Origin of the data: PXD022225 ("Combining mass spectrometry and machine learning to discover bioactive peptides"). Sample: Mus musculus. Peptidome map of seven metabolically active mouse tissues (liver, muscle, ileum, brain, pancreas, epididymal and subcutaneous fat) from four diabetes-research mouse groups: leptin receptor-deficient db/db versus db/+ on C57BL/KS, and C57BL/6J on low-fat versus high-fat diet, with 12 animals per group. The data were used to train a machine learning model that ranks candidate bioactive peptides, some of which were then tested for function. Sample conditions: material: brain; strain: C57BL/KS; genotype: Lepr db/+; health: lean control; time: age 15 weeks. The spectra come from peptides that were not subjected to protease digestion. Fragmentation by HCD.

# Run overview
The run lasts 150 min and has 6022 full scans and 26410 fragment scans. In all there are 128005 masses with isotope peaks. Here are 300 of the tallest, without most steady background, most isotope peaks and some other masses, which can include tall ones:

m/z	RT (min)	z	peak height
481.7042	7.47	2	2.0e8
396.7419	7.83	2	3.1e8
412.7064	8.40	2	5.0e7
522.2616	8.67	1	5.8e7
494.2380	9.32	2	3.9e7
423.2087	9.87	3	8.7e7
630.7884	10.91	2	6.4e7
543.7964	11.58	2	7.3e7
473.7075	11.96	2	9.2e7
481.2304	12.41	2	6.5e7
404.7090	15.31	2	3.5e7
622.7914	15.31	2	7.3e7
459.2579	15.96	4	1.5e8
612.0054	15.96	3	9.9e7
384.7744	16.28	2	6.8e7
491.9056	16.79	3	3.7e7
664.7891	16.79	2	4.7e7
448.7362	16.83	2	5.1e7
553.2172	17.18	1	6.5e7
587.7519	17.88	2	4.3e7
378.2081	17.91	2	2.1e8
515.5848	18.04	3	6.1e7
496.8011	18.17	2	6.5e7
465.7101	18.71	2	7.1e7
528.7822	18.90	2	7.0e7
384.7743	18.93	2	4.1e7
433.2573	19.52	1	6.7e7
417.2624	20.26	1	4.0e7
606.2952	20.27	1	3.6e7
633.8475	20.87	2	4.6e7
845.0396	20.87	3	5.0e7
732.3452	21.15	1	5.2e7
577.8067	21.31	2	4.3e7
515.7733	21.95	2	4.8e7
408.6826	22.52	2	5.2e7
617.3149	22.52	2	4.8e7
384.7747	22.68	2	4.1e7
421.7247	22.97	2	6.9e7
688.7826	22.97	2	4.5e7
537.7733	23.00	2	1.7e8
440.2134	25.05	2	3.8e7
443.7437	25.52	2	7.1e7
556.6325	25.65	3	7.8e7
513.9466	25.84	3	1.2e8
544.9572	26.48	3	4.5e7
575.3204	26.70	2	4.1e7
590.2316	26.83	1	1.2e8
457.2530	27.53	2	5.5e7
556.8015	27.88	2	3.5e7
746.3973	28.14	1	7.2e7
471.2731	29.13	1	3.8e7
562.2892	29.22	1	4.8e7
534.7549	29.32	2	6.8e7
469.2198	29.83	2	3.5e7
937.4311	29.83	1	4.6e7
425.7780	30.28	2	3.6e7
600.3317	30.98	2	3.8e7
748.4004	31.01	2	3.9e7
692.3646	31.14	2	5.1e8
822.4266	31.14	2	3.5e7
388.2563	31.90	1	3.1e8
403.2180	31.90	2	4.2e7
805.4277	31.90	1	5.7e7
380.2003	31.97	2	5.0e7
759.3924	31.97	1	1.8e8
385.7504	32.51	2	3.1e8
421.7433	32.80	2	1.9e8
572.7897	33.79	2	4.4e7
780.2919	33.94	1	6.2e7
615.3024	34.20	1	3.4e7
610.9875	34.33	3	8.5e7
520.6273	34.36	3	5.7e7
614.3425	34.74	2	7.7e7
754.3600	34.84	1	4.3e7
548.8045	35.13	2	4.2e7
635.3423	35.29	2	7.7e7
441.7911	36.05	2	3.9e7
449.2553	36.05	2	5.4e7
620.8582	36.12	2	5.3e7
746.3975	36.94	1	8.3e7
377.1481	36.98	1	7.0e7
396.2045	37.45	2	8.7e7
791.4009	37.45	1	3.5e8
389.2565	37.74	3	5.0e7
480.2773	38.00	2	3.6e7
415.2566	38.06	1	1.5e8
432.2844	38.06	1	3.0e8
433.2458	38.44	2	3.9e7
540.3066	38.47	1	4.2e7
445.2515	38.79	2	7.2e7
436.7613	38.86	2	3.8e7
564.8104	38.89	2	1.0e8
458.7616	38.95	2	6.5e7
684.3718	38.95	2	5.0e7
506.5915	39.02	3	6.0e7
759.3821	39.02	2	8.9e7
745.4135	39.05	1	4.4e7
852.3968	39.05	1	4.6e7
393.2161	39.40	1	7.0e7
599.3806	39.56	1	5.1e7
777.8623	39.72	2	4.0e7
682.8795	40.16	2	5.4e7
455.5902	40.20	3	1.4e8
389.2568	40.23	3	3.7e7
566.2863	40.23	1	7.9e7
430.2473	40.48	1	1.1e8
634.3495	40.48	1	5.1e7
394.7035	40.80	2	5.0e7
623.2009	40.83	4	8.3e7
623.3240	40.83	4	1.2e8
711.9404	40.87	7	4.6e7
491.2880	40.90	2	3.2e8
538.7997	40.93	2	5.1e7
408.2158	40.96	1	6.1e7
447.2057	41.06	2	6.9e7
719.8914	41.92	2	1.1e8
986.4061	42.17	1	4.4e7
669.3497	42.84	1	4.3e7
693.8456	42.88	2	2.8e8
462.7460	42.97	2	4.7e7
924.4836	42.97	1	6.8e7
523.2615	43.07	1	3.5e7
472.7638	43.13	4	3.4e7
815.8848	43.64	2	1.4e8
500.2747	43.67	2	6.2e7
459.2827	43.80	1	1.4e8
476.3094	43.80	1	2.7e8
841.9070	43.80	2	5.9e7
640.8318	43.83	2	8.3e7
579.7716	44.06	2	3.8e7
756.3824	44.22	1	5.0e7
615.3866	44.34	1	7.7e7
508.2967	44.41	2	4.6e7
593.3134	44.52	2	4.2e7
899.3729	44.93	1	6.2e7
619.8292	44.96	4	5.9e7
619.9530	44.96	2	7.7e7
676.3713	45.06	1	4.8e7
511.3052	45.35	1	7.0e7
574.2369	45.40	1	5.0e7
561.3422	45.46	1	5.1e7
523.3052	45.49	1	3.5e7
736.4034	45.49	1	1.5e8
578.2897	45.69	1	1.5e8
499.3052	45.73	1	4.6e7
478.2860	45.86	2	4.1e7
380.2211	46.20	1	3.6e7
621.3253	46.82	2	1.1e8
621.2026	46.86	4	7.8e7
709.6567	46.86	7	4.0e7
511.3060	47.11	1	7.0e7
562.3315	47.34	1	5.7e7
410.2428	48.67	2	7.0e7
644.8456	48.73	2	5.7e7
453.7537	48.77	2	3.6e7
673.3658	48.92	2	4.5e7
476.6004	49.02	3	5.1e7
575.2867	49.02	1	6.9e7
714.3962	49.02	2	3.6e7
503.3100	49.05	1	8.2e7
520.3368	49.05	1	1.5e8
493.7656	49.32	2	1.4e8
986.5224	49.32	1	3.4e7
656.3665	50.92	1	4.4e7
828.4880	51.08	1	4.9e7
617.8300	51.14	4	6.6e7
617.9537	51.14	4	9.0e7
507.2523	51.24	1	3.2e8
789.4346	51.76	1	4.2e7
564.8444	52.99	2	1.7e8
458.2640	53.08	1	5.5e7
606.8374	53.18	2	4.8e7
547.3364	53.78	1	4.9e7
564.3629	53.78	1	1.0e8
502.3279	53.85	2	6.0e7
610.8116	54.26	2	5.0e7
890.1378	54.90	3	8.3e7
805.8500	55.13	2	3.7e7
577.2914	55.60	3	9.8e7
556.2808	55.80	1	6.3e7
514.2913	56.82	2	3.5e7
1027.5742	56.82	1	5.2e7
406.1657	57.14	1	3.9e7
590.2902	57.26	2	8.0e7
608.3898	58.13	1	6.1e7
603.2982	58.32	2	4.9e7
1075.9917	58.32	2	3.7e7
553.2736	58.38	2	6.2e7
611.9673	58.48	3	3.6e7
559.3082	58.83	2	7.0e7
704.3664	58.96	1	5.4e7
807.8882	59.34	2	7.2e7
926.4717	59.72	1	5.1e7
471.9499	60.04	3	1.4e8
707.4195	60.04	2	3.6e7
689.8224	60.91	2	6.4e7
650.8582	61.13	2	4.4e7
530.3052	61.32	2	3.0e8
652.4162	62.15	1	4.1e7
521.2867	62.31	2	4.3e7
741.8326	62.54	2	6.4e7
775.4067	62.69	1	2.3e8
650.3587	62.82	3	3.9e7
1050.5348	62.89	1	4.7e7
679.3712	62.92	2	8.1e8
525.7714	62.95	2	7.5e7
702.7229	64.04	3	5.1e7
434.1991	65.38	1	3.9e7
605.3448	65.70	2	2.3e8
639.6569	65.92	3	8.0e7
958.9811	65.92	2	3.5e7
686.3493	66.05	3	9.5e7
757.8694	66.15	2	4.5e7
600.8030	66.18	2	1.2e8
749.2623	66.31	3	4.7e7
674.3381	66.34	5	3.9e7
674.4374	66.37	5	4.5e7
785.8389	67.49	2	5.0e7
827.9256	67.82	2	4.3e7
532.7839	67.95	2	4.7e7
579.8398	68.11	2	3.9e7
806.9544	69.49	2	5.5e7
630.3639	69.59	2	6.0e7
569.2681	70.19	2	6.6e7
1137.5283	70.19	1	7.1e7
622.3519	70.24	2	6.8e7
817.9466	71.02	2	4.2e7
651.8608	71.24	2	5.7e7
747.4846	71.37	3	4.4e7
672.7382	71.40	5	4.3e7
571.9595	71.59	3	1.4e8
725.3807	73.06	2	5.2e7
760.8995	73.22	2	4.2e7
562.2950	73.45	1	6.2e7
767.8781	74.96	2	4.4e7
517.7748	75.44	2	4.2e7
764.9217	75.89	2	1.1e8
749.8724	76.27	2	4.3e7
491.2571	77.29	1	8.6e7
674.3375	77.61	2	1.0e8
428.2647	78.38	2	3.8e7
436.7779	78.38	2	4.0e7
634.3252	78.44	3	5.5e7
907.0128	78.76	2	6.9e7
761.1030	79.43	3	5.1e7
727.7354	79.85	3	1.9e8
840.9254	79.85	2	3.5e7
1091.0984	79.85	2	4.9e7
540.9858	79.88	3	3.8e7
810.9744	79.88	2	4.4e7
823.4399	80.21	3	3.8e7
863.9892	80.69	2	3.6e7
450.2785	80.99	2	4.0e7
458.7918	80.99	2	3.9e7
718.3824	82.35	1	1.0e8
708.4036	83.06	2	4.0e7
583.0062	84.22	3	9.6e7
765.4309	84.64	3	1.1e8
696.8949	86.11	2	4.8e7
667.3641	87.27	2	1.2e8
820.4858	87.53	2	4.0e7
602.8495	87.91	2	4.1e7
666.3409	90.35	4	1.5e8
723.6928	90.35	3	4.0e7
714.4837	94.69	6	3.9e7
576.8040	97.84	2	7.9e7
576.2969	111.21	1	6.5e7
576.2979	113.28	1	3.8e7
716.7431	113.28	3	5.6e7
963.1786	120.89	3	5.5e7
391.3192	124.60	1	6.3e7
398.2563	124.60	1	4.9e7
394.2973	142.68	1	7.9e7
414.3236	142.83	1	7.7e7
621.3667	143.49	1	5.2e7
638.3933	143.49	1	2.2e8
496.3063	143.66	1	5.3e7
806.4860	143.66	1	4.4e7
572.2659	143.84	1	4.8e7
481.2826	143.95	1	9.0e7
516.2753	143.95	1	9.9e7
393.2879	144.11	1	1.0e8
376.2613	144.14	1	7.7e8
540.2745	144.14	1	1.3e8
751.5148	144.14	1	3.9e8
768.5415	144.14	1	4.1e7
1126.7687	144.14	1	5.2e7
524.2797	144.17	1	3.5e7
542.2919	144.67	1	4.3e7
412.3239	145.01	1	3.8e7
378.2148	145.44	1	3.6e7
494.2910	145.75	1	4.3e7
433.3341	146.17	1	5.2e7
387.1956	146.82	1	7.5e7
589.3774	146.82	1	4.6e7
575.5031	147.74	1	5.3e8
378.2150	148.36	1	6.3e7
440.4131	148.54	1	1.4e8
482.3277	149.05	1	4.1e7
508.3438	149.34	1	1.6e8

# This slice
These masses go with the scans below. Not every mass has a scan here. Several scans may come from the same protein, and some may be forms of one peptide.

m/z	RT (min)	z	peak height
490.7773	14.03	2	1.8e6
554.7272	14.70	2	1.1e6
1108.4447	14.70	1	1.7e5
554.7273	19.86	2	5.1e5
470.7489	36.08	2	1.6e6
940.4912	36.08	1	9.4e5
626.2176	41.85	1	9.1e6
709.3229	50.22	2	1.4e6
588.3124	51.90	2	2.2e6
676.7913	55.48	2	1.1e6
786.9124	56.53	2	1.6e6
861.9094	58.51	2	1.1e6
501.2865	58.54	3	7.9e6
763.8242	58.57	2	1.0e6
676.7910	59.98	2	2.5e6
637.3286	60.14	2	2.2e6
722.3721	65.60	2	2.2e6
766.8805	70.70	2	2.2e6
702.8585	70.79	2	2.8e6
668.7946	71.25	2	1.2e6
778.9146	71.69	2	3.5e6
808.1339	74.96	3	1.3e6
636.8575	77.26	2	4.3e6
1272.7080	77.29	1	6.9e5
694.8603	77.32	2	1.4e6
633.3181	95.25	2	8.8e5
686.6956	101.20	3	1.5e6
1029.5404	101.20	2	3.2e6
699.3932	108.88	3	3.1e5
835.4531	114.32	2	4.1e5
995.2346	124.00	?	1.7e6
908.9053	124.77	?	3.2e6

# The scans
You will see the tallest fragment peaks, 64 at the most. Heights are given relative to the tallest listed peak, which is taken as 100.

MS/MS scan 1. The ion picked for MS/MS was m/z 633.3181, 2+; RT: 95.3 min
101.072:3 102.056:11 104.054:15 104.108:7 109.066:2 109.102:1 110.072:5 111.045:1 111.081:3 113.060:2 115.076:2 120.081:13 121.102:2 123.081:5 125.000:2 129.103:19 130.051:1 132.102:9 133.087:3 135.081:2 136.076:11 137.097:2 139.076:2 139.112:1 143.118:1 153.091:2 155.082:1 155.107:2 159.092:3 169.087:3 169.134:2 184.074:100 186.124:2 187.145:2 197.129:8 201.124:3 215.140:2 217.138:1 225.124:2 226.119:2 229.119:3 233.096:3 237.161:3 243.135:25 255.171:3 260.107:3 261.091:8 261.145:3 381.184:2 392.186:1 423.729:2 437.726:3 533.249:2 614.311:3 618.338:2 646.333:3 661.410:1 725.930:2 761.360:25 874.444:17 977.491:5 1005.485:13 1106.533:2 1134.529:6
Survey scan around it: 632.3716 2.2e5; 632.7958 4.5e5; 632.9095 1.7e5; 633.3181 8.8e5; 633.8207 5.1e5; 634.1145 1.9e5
Interpreted peaks: [(132.102, "y1"), (261.145, "y2"), (392.186, "y3"), (533.249, "b5"), (646.333, "b6"), (761.360, "b7"), (381.184, "b7^2"), (874.444, "b8"), (437.726, "b8^2"), (1005.485, "b9"), (1134.529, "b10"), (243.135, "y2-H2O"), (618.338, "a6"), (977.491, "a9"), (1106.533, "a10"), (102.056, "imm(E)"), (104.054, "imm(M)"), (120.081, "imm(F)")]
Likeliest peptide: GRDGFIDLMEL (confidence 99%)

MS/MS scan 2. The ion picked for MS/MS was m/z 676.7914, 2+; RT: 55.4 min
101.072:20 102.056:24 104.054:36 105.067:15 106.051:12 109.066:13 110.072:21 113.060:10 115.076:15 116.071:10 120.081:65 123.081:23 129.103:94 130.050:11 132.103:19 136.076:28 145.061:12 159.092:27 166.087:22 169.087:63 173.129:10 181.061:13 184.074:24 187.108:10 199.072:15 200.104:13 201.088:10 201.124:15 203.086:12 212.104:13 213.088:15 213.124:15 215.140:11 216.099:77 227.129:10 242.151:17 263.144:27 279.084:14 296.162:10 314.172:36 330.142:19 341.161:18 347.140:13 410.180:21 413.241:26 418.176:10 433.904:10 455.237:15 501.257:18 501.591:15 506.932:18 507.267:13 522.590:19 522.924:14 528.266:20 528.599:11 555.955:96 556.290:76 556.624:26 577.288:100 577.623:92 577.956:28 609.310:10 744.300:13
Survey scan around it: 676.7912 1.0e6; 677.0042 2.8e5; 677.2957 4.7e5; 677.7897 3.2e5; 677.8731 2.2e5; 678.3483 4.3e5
Interpreted peaks: [(132.103, "y1"), (263.144, "y2"), (410.180, "y3"), (216.099, "b2"), (330.142, "b3"), (744.300, "b7"), (199.072, "b2-NH3"), (101.072, "imm(Q)"), (104.054, "imm(M)")]
Likeliest peptide: SQNPDMAAQM(ox)ML (confidence 85%)

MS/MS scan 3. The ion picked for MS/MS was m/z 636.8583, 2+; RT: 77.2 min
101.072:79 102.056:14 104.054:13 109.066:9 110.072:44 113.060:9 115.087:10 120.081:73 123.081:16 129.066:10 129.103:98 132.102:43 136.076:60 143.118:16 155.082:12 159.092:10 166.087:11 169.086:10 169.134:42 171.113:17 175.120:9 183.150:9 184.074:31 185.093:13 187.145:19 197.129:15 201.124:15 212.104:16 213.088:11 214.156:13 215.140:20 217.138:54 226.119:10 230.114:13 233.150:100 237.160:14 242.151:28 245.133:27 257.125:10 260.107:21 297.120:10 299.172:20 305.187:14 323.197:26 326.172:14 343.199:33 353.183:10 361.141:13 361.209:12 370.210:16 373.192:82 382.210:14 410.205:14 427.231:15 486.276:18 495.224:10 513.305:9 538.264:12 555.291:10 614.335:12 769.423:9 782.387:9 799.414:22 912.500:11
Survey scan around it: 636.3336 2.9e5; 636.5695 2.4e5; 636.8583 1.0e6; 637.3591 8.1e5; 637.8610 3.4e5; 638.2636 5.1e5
Interpreted peaks: [(132.102, "y1"), (233.150, "y2"), (361.209, "y3"), (245.133, "b2"), (373.192, "b3"), (486.276, "b4"), (614.335, "b5"), (799.414, "b7"), (912.500, "b8"), (215.140, "y2-H2O"), (343.199, "y3-H2O"), (513.305, "y5-H2O"), (769.423, "y7-H2O"), (782.387, "b7-NH3"), (217.138, "a2"), (299.172, "int QGL"), (370.210, "int QIQ"), (427.231, "int IQQG"), (101.072, "imm(Q)"), (104.054, "imm(M)")]
Likeliest peptide: LMQIQQGLQTL (confidence 99%)

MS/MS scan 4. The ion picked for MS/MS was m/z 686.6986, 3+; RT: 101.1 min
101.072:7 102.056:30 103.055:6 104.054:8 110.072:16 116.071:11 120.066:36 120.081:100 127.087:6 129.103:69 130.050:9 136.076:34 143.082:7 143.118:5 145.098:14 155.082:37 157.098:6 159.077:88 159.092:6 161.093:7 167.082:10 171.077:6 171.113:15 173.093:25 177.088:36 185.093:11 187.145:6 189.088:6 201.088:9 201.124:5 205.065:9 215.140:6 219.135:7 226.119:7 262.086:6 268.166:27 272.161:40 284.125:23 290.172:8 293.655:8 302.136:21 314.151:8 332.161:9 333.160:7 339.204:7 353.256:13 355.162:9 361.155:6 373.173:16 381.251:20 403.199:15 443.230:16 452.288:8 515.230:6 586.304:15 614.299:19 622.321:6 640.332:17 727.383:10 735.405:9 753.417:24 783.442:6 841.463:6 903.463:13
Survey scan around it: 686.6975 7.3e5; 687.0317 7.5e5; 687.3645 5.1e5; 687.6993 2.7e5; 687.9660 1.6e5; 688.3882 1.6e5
Interpreted peaks: [(120.066, "y1"), (177.088, "y2"), (290.172, "y3"), (903.463, "y10"), (173.093, "b2"), (302.136, "b3"), (373.173, "b4"), (640.332, "b7"), (753.417, "b8"), (102.056, "y1-H2O"), (159.077, "y2-H2O"), (272.161, "y3-H2O"), (155.082, "b2-H2O"), (284.125, "b3-H2O"), (355.162, "b4-H2O"), (622.321, "b7-H2O"), (735.405, "b8-H2O"), (145.098, "a2"), (129.103, "int GV-CO"), (143.118, "int GL-CO"), (157.098, "int GV"), (167.082, "int PS-H2O"), (171.113, "int GL"), (185.093, "int PS"), (201.088, "int EA"), (205.065, "int GM(ox)"), (226.119, "int APG"), (262.086, "int GM(ox)G"), (268.166, "int PGL"), (314.151, "int PSF-H2O"), (332.161, "int PSF"), (339.204, "int APGL"), (361.155, "int GVGM(ox)"), (381.251, "int PGLI"), (403.199, "int PSFA"), (515.230, "int PGVGM(ox)G"), (104.054, "imm(M)"), (120.081, "imm(F)")]
Likeliest peptide: ATEAPGLIPSFAPGVGM(ox)GVLGT (confidence 90%)

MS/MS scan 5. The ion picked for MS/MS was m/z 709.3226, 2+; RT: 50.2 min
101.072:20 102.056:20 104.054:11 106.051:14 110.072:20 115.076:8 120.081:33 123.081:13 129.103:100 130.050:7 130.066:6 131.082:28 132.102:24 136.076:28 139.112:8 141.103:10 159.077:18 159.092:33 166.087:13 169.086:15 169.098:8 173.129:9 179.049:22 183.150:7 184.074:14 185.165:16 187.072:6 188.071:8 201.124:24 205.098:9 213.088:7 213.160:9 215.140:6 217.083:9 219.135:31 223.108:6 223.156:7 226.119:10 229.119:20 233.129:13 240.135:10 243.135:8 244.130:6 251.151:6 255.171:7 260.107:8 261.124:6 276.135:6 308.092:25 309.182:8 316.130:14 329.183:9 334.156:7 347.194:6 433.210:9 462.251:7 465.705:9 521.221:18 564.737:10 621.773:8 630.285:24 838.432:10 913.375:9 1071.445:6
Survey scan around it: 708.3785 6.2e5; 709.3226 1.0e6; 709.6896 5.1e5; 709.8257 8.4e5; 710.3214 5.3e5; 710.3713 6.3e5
Interpreted peaks: [(132.102, "y1"), (219.135, "y2"), (347.194, "y3"), (630.285, "y10^2"), (159.077, "b2"), (1071.445, "b9"), (201.124, "y2-H2O"), (329.183, "y3-H2O"), (621.773, "y10-NH3^2"), (131.082, "a2"), (101.072, "imm(Q)"), (104.054, "imm(M)"), (136.076, "imm(Y)")]
Likeliest peptide: SAPYM(ox)RSMMQSL (confidence 35%); or SAPYMRSM(ox)MQSL (confidence 35%); or SAPYMRSMM(ox)QSL (confidence 20%)
The peaks do not settle the modification site.

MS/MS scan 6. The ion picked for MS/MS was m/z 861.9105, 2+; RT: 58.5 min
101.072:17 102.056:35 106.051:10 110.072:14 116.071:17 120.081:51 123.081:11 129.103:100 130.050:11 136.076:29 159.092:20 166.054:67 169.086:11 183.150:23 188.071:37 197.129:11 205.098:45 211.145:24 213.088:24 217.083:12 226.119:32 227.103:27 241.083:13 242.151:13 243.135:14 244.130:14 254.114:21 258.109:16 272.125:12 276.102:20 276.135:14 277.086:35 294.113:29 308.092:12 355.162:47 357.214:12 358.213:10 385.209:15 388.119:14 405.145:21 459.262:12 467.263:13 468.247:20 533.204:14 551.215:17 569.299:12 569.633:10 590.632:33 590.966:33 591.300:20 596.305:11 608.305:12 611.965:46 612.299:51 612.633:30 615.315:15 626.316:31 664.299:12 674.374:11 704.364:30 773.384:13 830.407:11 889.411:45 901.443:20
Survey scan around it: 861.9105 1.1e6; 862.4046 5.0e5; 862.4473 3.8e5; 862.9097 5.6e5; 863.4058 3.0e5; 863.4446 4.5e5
Interpreted peaks: [(166.054, "y1"), (294.113, "y2"), (551.215, "y4"), (664.299, "y5"), (889.411, "y7"), (272.125, "b3"), (385.209, "b4"), (276.102, "y2-H2O"), (277.086, "y2-NH3"), (405.145, "y3-H2O"), (533.204, "y4-H2O"), (254.114, "b3-H2O"), (615.315, "b6-H2O"), (244.130, "a3"), (357.214, "a4"), (358.213, "int PLF"), (459.262, "int PLFT"), (467.263, "int PQLQ"), (596.305, "int PQLQE"), (101.072, "imm(Q)"), (102.056, "imm(E)"), (120.081, "imm(F)")]
Likeliest peptide: SSPLFTSNPQLQEQM(ox) (confidence 99%)

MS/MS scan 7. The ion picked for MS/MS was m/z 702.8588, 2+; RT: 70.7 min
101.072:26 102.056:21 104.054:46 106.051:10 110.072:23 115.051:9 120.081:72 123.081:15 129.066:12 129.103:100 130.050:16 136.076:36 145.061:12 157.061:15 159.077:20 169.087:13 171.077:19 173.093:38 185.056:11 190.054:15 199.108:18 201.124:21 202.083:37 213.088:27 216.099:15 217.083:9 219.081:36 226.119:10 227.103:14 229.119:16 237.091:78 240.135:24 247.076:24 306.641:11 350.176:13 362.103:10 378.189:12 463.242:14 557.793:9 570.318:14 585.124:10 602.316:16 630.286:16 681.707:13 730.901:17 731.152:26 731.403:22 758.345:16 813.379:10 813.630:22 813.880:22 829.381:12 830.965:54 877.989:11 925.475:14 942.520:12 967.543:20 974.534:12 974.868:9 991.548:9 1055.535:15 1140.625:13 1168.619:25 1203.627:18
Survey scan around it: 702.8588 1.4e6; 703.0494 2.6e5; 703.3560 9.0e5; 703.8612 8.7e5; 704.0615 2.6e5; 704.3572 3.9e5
Interpreted peaks: [(237.091, "y2"), (350.176, "y3"), (991.548, "y8"), (1203.627, "y10"), (602.316, "y10^2"), (202.083, "b2"), (1055.535, "b9"), (1168.619, "b10"), (173.093, "y2-CH4SO"), (219.081, "y2-H2O"), (570.318, "y10-CH4SO^2"), (185.056, "b2-NH3"), (1140.625, "a10"), (101.072, "imm(Q)"), (104.054, "imm(M)")]
Likeliest peptide: SNPDLMRQLIM(ox)A (confidence 90%)

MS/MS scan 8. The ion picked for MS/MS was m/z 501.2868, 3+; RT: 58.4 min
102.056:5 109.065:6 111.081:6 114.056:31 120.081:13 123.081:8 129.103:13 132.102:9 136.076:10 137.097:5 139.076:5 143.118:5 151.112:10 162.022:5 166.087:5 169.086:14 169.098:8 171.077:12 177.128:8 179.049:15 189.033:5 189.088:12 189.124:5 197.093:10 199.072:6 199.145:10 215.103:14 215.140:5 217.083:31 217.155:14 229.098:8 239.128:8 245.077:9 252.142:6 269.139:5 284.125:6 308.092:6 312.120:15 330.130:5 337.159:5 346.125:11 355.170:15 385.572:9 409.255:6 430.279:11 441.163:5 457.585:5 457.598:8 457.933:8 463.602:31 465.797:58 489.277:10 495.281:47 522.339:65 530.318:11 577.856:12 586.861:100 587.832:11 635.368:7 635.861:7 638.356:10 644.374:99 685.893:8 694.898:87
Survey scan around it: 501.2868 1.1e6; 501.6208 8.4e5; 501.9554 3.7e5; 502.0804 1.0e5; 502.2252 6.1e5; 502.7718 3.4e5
Interpreted peaks: [(132.102, "y1"), (430.279, "y7^2"), (465.797, "y8^2"), (522.339, "y9^2"), (586.861, "y10^2"), (644.374, "y11^2"), (694.898, "y12^2"), (463.602, "y12^3"), (114.056, "b1"), (215.103, "b2"), (330.130, "b3"), (577.856, "y10-H2O^2"), (635.368, "y11-H2O^2"), (635.861, "y11-NH3^2"), (685.893, "y12-H2O^2"), (197.093, "b2-H2O"), (312.120, "b3-H2O"), (441.163, "b4-H2O"), (495.281, "p-H2O^3"), (189.088, "int TD-CO"), (199.072, "int TD-H2O"), (217.083, "int TD"), (245.077, "int DE"), (346.125, "int TDE"), (102.056, "imm(E)")]
Likeliest peptide: (ac)-ATDELASKLSRRL (confidence 99%)

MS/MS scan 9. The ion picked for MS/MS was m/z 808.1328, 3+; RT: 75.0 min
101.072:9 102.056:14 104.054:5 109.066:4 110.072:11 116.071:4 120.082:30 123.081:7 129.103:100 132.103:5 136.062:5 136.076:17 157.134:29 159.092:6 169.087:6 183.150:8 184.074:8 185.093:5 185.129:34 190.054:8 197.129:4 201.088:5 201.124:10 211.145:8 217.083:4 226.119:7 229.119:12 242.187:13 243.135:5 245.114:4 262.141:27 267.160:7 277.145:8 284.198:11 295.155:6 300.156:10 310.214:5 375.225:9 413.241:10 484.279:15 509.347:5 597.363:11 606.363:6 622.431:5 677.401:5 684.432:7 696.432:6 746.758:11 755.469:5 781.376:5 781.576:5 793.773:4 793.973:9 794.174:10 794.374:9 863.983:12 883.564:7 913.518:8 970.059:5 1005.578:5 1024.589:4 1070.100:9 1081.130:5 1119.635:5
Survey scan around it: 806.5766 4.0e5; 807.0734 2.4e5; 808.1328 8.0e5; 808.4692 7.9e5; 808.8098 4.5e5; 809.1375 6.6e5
Interpreted peaks: [(262.141, "y2"), (375.225, "y3"), (684.432, "y6"), (755.469, "y7"), (883.564, "y8"), (863.983, "y16^2"), (913.518, "y17^2"), (970.059, "y18^2"), (1005.578, "y19^2"), (1070.100, "y20^2"), (1119.635, "y21^2"), (746.758, "y21^3"), (185.129, "b2"), (284.198, "b3"), (413.241, "b4"), (484.279, "b5"), (597.363, "b6"), (696.432, "b7"), (1024.589, "b20^2"), (1081.130, "b21^2"), (245.114, "y2-NH3"), (157.134, "a2"), (300.156, "int VEA"), (310.214, "int PLV"), (101.072, "imm(Q)"), (102.056, "imm(E)"), (104.054, "imm(M)")]
Likeliest peptide: AIVEALVGKDMANQVKAPLVLKD (confidence 99%)

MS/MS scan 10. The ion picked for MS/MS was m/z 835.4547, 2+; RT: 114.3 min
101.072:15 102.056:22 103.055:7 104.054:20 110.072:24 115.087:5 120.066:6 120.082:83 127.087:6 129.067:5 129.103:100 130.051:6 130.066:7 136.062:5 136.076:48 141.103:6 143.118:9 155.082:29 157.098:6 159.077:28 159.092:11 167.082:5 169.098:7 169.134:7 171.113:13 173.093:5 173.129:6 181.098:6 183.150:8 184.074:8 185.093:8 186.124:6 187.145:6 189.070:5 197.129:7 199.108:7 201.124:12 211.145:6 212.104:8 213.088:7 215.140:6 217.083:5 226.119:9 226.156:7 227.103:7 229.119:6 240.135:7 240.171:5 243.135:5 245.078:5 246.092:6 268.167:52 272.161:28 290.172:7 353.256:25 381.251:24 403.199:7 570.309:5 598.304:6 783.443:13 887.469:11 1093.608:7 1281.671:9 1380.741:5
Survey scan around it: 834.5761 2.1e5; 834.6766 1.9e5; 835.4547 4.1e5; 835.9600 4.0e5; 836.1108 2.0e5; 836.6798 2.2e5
Interpreted peaks: [(120.066, "y1"), (290.172, "y3"), (887.469, "y10"), (155.082, "b2"), (268.167, "b3"), (381.251, "b4"), (783.443, "b8"), (1093.608, "b12"), (1281.671, "b14"), (1380.741, "b15"), (102.056, "y1-H2O"), (159.077, "y2-H2O"), (272.161, "y3-H2O"), (127.087, "a2"), (240.171, "a3"), (353.256, "a4"), (129.103, "int GV-CO"), (141.103, "int AP-CO"), (143.118, "int GL-CO"), (157.098, "int GV"), (167.082, "int PS-H2O"), (169.098, "int AP"), (171.113, "int GL"), (183.150, "int IP-CO"), (185.093, "int PS"), (189.070, "int GM"), (211.145, "int IP"), (226.119, "int APG"), (246.092, "int GMG"), (403.199, "int PSFA"), (104.054, "imm(M)"), (120.082, "imm(F)")]
Likeliest peptide: PGLIPSFAPGVGMGVLGT (confidence 90%)

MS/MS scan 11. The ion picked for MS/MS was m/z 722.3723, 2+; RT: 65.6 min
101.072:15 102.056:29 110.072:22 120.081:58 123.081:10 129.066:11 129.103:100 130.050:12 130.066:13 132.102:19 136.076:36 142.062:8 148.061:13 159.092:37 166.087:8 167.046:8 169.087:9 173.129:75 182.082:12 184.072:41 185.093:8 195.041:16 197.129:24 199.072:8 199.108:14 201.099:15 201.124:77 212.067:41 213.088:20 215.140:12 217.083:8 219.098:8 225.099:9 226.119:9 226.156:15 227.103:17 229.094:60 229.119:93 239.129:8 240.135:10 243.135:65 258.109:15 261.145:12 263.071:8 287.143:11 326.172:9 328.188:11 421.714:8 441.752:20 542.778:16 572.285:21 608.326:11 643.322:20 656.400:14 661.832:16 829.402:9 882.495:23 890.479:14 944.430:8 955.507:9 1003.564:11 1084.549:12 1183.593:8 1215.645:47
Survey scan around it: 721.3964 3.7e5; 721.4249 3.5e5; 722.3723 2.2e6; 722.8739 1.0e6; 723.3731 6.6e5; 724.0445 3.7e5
Interpreted peaks: [(132.102, "y1"), (261.145, "y2"), (890.479, "y7"), (1003.564, "y8"), (1215.645, "y10"), (608.326, "y10^2"), (229.094, "b2"), (1183.593, "b10"), (243.135, "y2-H2O"), (212.067, "b2-NH3"), (201.099, "a2"), (326.172, "int PDI"), (101.072, "imm(Q)"), (102.056, "imm(E)")]
Likeliest peptide: NNPDIMRQTLEI (confidence 75%); or NNPDIMRQTLEL (confidence 15%)
The I/L forms fit the peaks equally well.

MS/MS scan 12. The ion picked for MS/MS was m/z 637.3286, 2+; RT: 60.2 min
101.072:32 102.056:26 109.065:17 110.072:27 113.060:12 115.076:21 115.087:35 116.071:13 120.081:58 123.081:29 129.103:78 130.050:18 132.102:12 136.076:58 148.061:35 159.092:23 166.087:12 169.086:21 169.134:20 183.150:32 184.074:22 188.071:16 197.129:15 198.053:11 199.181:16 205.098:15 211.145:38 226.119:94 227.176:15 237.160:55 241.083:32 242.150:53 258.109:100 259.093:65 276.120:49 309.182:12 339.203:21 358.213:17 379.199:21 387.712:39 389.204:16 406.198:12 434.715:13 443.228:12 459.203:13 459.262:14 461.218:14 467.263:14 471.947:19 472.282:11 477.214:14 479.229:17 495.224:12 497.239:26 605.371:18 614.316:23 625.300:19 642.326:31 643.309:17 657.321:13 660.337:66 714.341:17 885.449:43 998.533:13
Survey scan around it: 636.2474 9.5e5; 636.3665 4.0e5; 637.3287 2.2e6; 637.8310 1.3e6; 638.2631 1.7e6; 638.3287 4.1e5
Interpreted peaks: [(148.061, "y1"), (276.120, "y2"), (389.204, "y3"), (614.316, "y5"), (211.145, "b2"), (358.213, "b3"), (459.262, "b4"), (660.337, "b6"), (885.449, "b8"), (998.533, "b9"), (130.050, "y1-H2O"), (258.109, "y2-H2O"), (259.093, "y2-NH3"), (642.326, "b6-H2O"), (643.309, "b6-NH3"), (183.150, "a2"), (339.203, "int PQL"), (467.263, "int PQLQ"), (101.072, "imm(Q)"), (102.056, "imm(E)"), (120.081, "imm(F)")]
Likeliest peptide: PLFTSNPQLQE (confidence 99%)

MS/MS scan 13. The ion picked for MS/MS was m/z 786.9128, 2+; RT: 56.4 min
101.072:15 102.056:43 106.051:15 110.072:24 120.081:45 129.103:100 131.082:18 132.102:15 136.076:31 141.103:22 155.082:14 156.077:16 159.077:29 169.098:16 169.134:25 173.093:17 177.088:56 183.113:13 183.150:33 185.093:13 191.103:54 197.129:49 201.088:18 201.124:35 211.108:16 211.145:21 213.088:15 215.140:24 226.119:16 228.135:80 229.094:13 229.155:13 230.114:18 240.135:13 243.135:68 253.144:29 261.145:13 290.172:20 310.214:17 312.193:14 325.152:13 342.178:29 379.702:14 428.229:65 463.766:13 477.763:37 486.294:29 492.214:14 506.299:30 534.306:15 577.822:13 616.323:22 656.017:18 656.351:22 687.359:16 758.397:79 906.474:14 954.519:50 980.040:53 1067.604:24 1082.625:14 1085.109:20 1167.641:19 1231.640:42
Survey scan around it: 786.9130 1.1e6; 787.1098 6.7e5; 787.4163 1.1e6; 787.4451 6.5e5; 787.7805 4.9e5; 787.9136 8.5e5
Interpreted peaks: [(132.102, "y1"), (261.145, "y2"), (906.474, "y7"), (1231.640, "y10"), (616.323, "y10^2"), (228.135, "b2"), (342.178, "b3"), (243.135, "y2-H2O"), (1167.641, "y10-CH4SO"), (211.108, "b2-NH3"), (325.152, "b3-NH3"), (101.072, "imm(Q)"), (102.056, "imm(E)")]
Likeliest peptide: LNNPDIM(ox)RQTLEI (confidence 75%); or LNNPDIM(ox)RQTLEL (confidence 15%)
The I/L forms fit the peaks equally well.

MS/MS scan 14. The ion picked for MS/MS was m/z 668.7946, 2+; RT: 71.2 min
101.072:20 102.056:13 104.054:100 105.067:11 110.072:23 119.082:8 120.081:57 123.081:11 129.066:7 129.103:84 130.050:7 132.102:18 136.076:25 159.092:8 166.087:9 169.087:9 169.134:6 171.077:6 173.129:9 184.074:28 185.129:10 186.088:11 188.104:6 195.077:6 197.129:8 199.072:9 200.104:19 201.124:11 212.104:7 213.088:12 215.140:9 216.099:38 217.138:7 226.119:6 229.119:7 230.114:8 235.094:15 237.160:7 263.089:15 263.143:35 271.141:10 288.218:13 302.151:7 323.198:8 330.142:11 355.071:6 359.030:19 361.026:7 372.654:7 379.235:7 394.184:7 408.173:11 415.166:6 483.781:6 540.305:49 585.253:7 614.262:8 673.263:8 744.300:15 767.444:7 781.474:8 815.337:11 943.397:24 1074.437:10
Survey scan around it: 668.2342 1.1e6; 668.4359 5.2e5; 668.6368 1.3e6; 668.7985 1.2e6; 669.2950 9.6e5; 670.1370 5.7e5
Against scan 2, this peptide measures about 15.99 Da lighter. Recurring here: that scan's b2, b3, b7, y1 and y2. Shifted by that mass: scan 2's y3 to 394.184.
Interpreted peaks: [(132.102, "y1"), (263.143, "y2"), (394.184, "y3"), (216.099, "b2"), (330.142, "b3"), (673.263, "b6"), (744.300, "b7"), (815.337, "b8"), (943.397, "b9"), (1074.437, "b10"), (199.072, "b2-NH3"), (188.104, "a2"), (271.141, "int AAQ"), (415.166, "int PDMA"), (614.262, "int PDMAAQ"), (101.072, "imm(Q)"), (104.054, "imm(M)")]
Likeliest peptide: SQNPDMAAQMML (confidence 99%)

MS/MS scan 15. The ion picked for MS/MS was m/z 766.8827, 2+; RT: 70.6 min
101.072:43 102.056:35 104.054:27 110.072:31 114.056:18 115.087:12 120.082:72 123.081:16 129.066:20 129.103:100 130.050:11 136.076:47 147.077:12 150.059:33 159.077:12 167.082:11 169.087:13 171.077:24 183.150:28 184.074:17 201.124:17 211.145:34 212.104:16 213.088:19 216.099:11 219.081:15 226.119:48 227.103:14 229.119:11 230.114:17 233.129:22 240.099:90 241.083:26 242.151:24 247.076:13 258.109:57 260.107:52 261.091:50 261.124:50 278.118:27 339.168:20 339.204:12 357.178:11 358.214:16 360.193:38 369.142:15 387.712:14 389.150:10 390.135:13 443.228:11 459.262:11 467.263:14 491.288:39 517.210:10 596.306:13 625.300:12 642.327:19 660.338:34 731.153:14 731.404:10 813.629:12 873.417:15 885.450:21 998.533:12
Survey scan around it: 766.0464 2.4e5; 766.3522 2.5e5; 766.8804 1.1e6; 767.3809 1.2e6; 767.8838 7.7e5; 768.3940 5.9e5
Compared with scan 12, this peptide measures about 259.11 Da heavier. Recurring here: scan 12's b2, b3, b4, b6, b8 and b9. Moved by the same mass: scan 12's y5 to 873.417 (y7 here).
Interpreted peaks: [(150.059, "y1"), (278.118, "y2"), (873.417, "y7"), (211.145, "b2"), (358.214, "b3"), (459.262, "b4"), (660.338, "b6"), (885.450, "b8"), (998.533, "b9"), (260.107, "y2-H2O"), (261.091, "y2-NH3"), (389.150, "y3-H2O"), (390.135, "y3-NH3"), (517.210, "y4-H2O"), (642.327, "b6-H2O"), (183.150, "a2"), (339.204, "int PQL"), (467.263, "int PQLQ"), (596.306, "int PQLQE"), (101.072, "imm(Q)"), (102.056, "imm(E)"), (104.054, "imm(M)"), (120.082, "imm(F)")]
Likeliest peptide: PLFTSNPQLQEQM (confidence 99%)

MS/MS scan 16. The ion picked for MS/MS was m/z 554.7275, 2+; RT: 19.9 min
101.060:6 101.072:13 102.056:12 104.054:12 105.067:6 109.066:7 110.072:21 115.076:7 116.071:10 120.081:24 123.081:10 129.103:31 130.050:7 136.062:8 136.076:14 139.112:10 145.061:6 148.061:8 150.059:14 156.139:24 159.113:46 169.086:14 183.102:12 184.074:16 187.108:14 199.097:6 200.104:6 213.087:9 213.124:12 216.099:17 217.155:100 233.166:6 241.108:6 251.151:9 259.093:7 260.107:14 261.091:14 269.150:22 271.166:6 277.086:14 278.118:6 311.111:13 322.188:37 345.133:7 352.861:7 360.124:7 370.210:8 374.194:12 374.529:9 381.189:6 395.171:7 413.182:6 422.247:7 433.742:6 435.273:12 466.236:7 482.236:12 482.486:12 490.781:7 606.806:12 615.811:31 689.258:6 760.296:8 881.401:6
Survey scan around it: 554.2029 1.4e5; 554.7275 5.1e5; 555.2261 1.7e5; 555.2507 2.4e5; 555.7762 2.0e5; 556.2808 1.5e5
Interpreted peaks: [(150.059, "y1"), (278.118, "y2"), (216.099, "b2"), (689.258, "b6"), (760.296, "b7"), (260.107, "y2-H2O"), (261.091, "y2-NH3"), (101.072, "imm(Q)"), (104.054, "imm(M)")]
Likeliest peptide: SQNPDM(ox)AAQM (confidence 90%)

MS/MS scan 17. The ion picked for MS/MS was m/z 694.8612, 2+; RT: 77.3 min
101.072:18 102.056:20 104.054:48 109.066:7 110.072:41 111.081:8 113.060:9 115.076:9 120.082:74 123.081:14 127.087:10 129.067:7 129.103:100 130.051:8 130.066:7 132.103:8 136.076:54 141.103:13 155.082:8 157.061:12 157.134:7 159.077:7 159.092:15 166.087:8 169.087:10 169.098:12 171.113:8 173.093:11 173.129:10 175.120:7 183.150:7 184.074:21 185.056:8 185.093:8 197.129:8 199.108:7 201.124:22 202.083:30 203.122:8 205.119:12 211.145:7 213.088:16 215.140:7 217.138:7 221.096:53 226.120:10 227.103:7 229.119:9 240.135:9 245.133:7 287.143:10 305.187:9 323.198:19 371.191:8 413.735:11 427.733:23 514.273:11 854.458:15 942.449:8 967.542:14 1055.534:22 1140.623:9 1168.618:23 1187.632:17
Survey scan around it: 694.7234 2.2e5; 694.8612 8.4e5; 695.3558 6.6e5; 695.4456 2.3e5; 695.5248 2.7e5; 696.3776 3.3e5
Relative to scan 7, the neutral mass is about 16.00 Da lighter. Recurring here: scan 7's b2, b9 and b10. Shifted by that mass: that scan's y2 to 221.096, y10 to 1187.632.
Interpreted peaks: [(221.096, "y2"), (1187.632, "y10"), (202.083, "b2"), (942.449, "b8"), (1055.534, "b9"), (1168.618, "b10"), (184.074, "b2-H2O"), (185.056, "b2-NH3"), (1140.623, "a10"), (101.072, "imm(Q)"), (104.054, "imm(M)")]
Likeliest peptide: SNPDLMRQLIMA (confidence 90%)

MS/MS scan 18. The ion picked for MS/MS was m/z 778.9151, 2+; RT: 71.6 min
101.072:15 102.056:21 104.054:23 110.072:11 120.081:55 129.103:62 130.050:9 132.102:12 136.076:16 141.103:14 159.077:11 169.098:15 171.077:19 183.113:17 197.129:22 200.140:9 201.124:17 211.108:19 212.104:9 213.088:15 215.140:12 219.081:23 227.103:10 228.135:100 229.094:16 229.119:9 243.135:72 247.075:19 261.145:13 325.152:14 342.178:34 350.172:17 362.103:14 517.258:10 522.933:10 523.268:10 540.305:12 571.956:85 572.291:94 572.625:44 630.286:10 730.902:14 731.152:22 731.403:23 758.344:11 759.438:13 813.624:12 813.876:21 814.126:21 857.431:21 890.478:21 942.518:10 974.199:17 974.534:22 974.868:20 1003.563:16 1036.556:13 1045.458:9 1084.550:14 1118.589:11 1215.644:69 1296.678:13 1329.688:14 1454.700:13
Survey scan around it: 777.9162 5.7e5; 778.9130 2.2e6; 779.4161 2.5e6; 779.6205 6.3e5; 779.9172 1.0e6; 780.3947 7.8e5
Interpreted peaks: [(132.102, "y1"), (261.145, "y2"), (759.438, "y6"), (890.478, "y7"), (1003.563, "y8"), (1118.589, "y9"), (1215.644, "y10"), (1329.688, "y11"), (228.135, "b2"), (342.178, "b3"), (1296.678, "b11"), (243.135, "y2-H2O"), (211.108, "b2-NH3"), (325.152, "b3-NH3"), (200.140, "a2"), (517.258, "int MRQT"), (101.072, "imm(Q)"), (102.056, "imm(E)"), (104.054, "imm(M)")]
Likeliest peptide: LNNPDIMRQTLEI (confidence 80%); or LNNPDIMRQTLEL (confidence 15%)
The I/L forms fit the peaks equally well.

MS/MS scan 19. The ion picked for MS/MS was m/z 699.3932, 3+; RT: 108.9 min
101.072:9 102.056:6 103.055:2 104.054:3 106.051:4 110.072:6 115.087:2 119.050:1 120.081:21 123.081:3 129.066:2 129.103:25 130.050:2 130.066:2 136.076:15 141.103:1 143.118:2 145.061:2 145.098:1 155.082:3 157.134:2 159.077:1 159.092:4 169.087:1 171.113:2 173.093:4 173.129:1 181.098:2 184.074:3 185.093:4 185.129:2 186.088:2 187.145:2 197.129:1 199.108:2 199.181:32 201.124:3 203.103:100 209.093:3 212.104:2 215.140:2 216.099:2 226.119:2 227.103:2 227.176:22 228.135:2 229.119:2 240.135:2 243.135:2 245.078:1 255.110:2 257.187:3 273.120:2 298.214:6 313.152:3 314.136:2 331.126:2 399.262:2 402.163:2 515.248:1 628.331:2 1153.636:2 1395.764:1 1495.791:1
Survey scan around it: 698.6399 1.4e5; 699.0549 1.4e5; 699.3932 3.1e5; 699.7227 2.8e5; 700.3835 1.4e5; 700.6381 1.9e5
Interpreted peaks: [(106.051, "y1"), (203.103, "y2"), (227.176, "b2"), (298.214, "b3"), (399.262, "b4"), (628.331, "b7"), (1395.764, "b14"), (185.093, "y2-H2O"), (313.152, "y3-H2O"), (314.136, "y3-NH3"), (199.181, "a2"), (143.118, "int LG-CO"), (145.061, "int GS"), (145.098, "int AT-CO"), (155.082, "int AT-H2O"), (157.134, "int IA-CO"), (159.077, "int TG"), (171.113, "int LG"), (173.093, "int AT"), (185.129, "int IA"), (186.088, "int NA"), (201.124, "int DI-CO"), (215.140, "int IE-CO"), (216.099, "int SQ"), (226.119, "int QP"), (228.135, "int IN"), (229.119, "int DI"), (243.135, "int IE"), (255.110, "int GSQ-H2O"), (273.120, "int GSQ"), (331.126, "int TGGD"), (101.072, "imm(Q)"), (102.056, "imm(E)")]
Likeliest peptide: LIATGGDINAAIERLLGSQPS (confidence 90%)

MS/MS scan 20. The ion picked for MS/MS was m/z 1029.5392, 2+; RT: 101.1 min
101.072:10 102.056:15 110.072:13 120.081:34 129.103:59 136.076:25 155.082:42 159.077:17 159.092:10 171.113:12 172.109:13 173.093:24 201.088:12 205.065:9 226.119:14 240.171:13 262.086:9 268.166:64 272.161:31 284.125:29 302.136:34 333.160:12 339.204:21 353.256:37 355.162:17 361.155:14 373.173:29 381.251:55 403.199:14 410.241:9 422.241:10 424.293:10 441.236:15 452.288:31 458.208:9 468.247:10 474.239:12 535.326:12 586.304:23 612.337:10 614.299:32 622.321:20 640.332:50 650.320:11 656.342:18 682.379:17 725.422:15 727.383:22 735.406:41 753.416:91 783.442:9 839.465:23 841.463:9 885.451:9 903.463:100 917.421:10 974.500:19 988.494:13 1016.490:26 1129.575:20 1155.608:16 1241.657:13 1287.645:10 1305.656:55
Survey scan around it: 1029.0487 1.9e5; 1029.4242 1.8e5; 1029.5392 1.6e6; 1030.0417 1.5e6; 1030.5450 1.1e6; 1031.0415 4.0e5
The same neutral mass as scan 4, in a different charge state and at about the same time. The peaks in common include that scan's b2, b3, b4, b7, b8 and y10.
Interpreted peaks: [(650.320, "y7"), (903.463, "y10"), (974.500, "y11"), (1305.656, "y14"), (173.093, "b2"), (302.136, "b3"), (373.173, "b4"), (640.332, "b7"), (753.416, "b8"), (1155.608, "b12"), (102.056, "y1-H2O"), (159.077, "y2-H2O"), (272.161, "y3-H2O"), (839.465, "y10-CH4SO"), (885.451, "y10-H2O"), (1241.657, "y14-CH4SO"), (1287.645, "y14-H2O"), (155.082, "b2-H2O"), (284.125, "b3-H2O"), (355.162, "b4-H2O"), (622.321, "b7-H2O"), (735.406, "b8-H2O"), (612.337, "a7"), (725.422, "a8"), (171.113, "int GL"), (201.088, "int EA"), (205.065, "int GM(ox)"), (226.119, "int APG"), (262.086, "int GM(ox)G"), (268.166, "int PGL"), (339.204, "int APGL"), (361.155, "int GVGM(ox)"), (381.251, "int PGLI"), (403.199, "int PSFA"), (458.208, "int PGVGM(ox)"), (120.081, "imm(F)")]
Likeliest peptide: ATEAPGLIPSFAPGVGM(ox)GVLGT (confidence 90%)

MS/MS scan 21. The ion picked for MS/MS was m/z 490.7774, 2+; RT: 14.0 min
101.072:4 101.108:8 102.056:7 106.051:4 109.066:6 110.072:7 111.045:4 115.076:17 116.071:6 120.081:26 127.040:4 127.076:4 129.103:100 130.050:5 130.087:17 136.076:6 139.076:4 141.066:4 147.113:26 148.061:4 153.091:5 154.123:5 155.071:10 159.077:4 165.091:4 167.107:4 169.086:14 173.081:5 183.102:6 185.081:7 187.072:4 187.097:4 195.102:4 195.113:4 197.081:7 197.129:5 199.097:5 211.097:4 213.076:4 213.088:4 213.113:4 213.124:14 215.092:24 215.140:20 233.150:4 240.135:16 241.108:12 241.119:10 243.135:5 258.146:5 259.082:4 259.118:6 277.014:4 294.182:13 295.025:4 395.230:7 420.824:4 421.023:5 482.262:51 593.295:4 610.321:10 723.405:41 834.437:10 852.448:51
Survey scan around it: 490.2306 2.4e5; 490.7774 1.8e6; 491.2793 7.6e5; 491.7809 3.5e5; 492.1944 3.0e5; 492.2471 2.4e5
Interpreted peaks: [(147.113, "y1"), (294.182, "y2"), (395.230, "y3"), (482.262, "y4"), (610.321, "y5"), (723.405, "y6"), (852.448, "y7"), (258.146, "b2"), (834.437, "b7"), (129.103, "y1-H2O"), (130.087, "y1-NH3"), (593.295, "y5-NH3"), (240.135, "b2-H2O"), (241.119, "b2-NH3"), (101.108, "a1"), (215.140, "int EL-CO"), (243.135, "int EL"), (101.072, "imm(Q)"), (102.056, "imm(E)"), (120.081, "imm(F)")]
Likeliest peptide: KELQSTFK (confidence 99%)

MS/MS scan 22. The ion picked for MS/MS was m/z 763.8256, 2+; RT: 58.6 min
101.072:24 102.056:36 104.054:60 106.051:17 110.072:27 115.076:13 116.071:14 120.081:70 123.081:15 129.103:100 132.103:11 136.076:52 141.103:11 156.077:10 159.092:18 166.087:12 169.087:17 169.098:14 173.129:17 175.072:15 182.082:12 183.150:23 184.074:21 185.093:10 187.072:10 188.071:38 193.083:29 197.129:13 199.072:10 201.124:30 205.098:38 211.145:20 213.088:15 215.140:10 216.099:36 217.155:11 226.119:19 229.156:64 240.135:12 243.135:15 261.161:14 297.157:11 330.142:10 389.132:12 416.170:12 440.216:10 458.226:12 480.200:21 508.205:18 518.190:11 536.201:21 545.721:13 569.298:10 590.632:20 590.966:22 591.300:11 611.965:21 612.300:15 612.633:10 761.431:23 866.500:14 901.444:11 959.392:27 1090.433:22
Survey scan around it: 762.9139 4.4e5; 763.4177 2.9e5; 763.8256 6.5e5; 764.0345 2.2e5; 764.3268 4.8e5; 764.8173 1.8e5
Interpreted peaks: [(106.051, "y1"), (193.083, "y2"), (216.099, "b2"), (330.142, "b3"), (959.392, "b9"), (1090.433, "b10"), (175.072, "y2-H2O"), (199.072, "b2-NH3"), (101.072, "imm(Q)"), (104.054, "imm(M)")]
Likeliest peptide: SQNPDM(ox)AAQMMLSS (confidence 90%)

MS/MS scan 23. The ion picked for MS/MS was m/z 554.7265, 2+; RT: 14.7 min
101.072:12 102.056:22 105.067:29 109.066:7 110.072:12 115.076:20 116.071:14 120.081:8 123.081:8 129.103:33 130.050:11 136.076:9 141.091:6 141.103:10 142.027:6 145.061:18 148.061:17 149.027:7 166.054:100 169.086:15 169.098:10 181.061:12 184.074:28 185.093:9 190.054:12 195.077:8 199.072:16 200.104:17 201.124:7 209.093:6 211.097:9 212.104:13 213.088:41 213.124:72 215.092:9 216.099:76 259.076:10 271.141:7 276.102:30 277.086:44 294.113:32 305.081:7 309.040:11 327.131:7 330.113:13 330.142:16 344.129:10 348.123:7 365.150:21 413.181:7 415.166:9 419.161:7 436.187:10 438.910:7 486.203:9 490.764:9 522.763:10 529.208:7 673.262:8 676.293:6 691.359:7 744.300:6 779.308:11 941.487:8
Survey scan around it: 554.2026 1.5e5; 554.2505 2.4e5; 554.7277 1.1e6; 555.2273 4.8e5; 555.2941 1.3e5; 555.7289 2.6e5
Against scan 2, this peptide measures about 244.13 Da lighter. Recurring here: that scan's b2, b3 and b7. Moved by the same mass: that scan's y3 to 166.054 (y1 here).
Interpreted peaks: [(166.054, "y1"), (294.113, "y2"), (365.150, "y3"), (436.187, "y4"), (779.308, "y7"), (216.099, "b2"), (330.142, "b3"), (673.262, "b6"), (744.300, "b7"), (102.056, "y1-CH4SO"), (276.102, "y2-H2O"), (277.086, "y2-NH3"), (348.123, "y3-NH3"), (419.161, "y4-NH3"), (199.072, "b2-NH3"), (271.141, "int AAQ"), (327.131, "int NPD"), (344.129, "int PDM"), (415.166, "int PDMA"), (486.203, "int PDMAA"), (101.072, "imm(Q)")]
Likeliest peptide: SQNPDMAAQM(ox) (confidence 99%)

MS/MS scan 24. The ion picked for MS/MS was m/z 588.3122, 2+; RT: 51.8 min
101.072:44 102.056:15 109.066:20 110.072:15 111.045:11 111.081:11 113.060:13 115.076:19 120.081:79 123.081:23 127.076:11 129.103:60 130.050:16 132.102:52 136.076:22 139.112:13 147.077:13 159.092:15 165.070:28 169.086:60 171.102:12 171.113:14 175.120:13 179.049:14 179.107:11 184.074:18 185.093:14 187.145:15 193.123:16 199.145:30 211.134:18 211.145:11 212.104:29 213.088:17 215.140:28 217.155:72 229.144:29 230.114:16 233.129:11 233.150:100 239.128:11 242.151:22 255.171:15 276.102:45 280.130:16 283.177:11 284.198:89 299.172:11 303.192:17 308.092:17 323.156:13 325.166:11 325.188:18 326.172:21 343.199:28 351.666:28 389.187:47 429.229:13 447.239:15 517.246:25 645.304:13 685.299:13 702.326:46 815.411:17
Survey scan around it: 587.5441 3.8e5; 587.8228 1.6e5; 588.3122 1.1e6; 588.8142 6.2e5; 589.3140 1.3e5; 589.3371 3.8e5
Compared with scan 3, this peptide measures about 97.09 Da lighter. Shared peaks include scan 3's y1 and y2. Shifted by that mass: that scan's b3 to 276.102 (b2 here), b4 to 389.187 (b3 here), b5 to 517.246 (b4 here), b7 to 702.326 (b6 here), b8 to 815.411 (b7 here).
Interpreted peaks: [(132.102, "y1"), (233.150, "y2"), (276.102, "b2"), (389.187, "b3"), (517.246, "b4"), (645.304, "b5"), (702.326, "b6"), (815.411, "b7"), (215.140, "y2-H2O"), (343.199, "y3-H2O"), (212.104, "b2-CH4SO"), (325.188, "b3-CH4SO"), (685.299, "b6-NH3"), (299.172, "int QGL"), (101.072, "imm(Q)")]
Likeliest peptide: M(ox)QIQQGLQTL (confidence 99%)

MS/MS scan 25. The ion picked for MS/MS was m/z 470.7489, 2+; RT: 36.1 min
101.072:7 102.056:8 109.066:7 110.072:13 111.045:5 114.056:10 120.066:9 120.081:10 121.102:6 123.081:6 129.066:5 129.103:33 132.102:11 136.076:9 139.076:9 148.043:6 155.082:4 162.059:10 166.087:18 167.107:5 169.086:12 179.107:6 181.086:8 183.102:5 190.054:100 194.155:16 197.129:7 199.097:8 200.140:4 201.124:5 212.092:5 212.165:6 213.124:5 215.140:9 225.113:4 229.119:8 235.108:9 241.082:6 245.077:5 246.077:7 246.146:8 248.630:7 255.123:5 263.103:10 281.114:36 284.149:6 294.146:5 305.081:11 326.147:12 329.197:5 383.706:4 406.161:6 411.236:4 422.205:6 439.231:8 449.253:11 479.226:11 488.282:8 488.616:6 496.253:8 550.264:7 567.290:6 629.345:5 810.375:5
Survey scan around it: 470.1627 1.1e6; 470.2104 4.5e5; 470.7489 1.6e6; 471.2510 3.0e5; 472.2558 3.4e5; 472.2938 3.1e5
Interpreted peaks: [(132.102, "y1"), (246.146, "y2"), (155.082, "b2"), (326.147, "b4"), (439.231, "b5"), (496.253, "b6"), (567.290, "b7"), (229.119, "y2-NH3"), (422.205, "b5-NH3"), (479.226, "b6-NH3"), (550.264, "b7-NH3"), (411.236, "a5"), (101.072, "imm(Q)")]
Likeliest peptide: PGGNLGAQNL (confidence 90%)

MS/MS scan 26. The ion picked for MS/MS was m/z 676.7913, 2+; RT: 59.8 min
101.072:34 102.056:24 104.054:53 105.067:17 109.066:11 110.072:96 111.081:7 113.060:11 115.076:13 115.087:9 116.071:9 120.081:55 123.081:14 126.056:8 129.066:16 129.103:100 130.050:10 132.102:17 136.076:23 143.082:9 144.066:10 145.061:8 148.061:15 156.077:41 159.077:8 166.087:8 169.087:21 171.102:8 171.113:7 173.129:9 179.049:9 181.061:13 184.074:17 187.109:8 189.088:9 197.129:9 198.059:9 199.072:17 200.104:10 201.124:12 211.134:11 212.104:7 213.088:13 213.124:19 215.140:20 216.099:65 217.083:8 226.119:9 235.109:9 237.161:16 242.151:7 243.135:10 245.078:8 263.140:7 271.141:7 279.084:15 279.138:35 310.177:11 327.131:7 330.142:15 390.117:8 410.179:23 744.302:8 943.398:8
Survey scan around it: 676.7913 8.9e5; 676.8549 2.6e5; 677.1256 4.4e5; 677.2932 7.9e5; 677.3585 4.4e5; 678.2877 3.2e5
Same precursor as scan 2, but 4 min later. A modification may sit on another residue here, which would move the fragments between the two sites. Recurring here: that scan's b2, b3, b7, y1 and y3.
Interpreted peaks: [(132.102, "y1"), (279.138, "y2"), (410.179, "y3"), (216.099, "b2"), (330.142, "b3"), (744.302, "b7"), (943.398, "b9"), (215.140, "y2-CH4SO"), (199.072, "b2-NH3"), (271.141, "int AAQ"), (327.131, "int NPD"), (101.072, "imm(Q)"), (104.054, "imm(M)")]
Likeliest peptide: SQNPDMAAQMM(ox)L (confidence 90%); or SQNPDMAAQM(ox)ML (confidence 10%)
The peaks do not settle the modification site.

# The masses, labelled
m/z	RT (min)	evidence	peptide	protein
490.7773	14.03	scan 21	KELQSTFK	Efhd2
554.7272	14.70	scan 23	SQNPDMAAQM(ox)	Ubqln2
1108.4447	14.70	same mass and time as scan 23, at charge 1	SQNPDMAAQM(ox)	Ubqln2
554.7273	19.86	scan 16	SQNPDM(ox)AAQM	Ubqln2
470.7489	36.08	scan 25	PGGNLGAQNL	Park7
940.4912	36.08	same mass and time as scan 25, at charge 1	PGGNLGAQNL	Park7
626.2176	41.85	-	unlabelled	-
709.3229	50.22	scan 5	SAPYM(ox)RSMMQSL (site uncertain)	Ubqln2
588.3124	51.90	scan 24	M(ox)QIQQGLQTL	Ubqln2
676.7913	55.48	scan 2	SQNPDMAAQM(ox)ML	Ubqln2
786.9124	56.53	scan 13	LNNPDIM(ox)RQTLEI (I or L uncertain)	Ubqln2 (or a close relative)
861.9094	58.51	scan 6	SSPLFTSNPQLQEQM(ox)	Ubqln2
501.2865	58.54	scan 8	(ac)-ATDELASKLSRRL	Efhd2
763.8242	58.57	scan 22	SQNPDM(ox)AAQMMLSS	Ubqln2
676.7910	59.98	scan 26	SQNPDMAAQMM(ox)L (site uncertain)	Ubqln2
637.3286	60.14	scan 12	PLFTSNPQLQE	Ubqln2
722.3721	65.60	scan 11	NNPDIMRQTLEI (I or L uncertain)	Ubqln2 (or a close relative)
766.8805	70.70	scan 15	PLFTSNPQLQEQM	Ubqln2
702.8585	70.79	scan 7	SNPDLMRQLIM(ox)A	Ubqln2 (or a close relative)
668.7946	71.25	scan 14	SQNPDMAAQMML	Ubqln2
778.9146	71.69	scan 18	LNNPDIMRQTLEI (I or L uncertain)	Ubqln2 (or a close relative)
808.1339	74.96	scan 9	AIVEALVGKDMANQVKAPLVLKD	Park7
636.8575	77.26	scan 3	LMQIQQGLQTL	Ubqln2
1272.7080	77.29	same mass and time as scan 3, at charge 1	LMQIQQGLQTL	Ubqln2
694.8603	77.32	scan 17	SNPDLMRQLIMA	Ubqln2 (or a close relative)
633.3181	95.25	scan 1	GRDGFIDLMEL	Efhd2 (or a close relative)
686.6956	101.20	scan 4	ATEAPGLIPSFAPGVGM(ox)GVLGT	Ubqln2
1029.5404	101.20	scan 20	ATEAPGLIPSFAPGVGM(ox)GVLGT	Ubqln2
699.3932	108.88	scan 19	LIATGGDINAAIERLLGSQPS	Ubqln2 (or a close relative)
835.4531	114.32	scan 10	PGLIPSFAPGVGMGVLGT	Ubqln2
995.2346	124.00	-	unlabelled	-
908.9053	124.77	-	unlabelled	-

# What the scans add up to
- Scans 1, 8 and 21: 3 peptides of EF-hand domain-containing protein D2 (Efhd2, Q9D8Y0). These scans cover residues 2-14, 107-117 and 233-240 of its 240 residues. 1 of the peptides could also come from a close relative.
- Scans 2, 3, 4, 5, 6, 7, 10, 11, 12, 13, 14, 15, 16, 17, 18, 19, 20, 22, 23, 24 and 26: 15 peptides of Ubiquilin-2 (Ubqln2, Q9QZM0). These scans cover residues 207-218, 236-248, 402-440, 469-501 and 618-638 of its 638 residues. 4 of the peptides could also come from a close relative.
- Scans 9 and 25: 2 peptides of Parkinson disease protein 7 homolog (Park7, Q99LX0). These scans cover residues 73-82 and 167-189 of its 189 residues.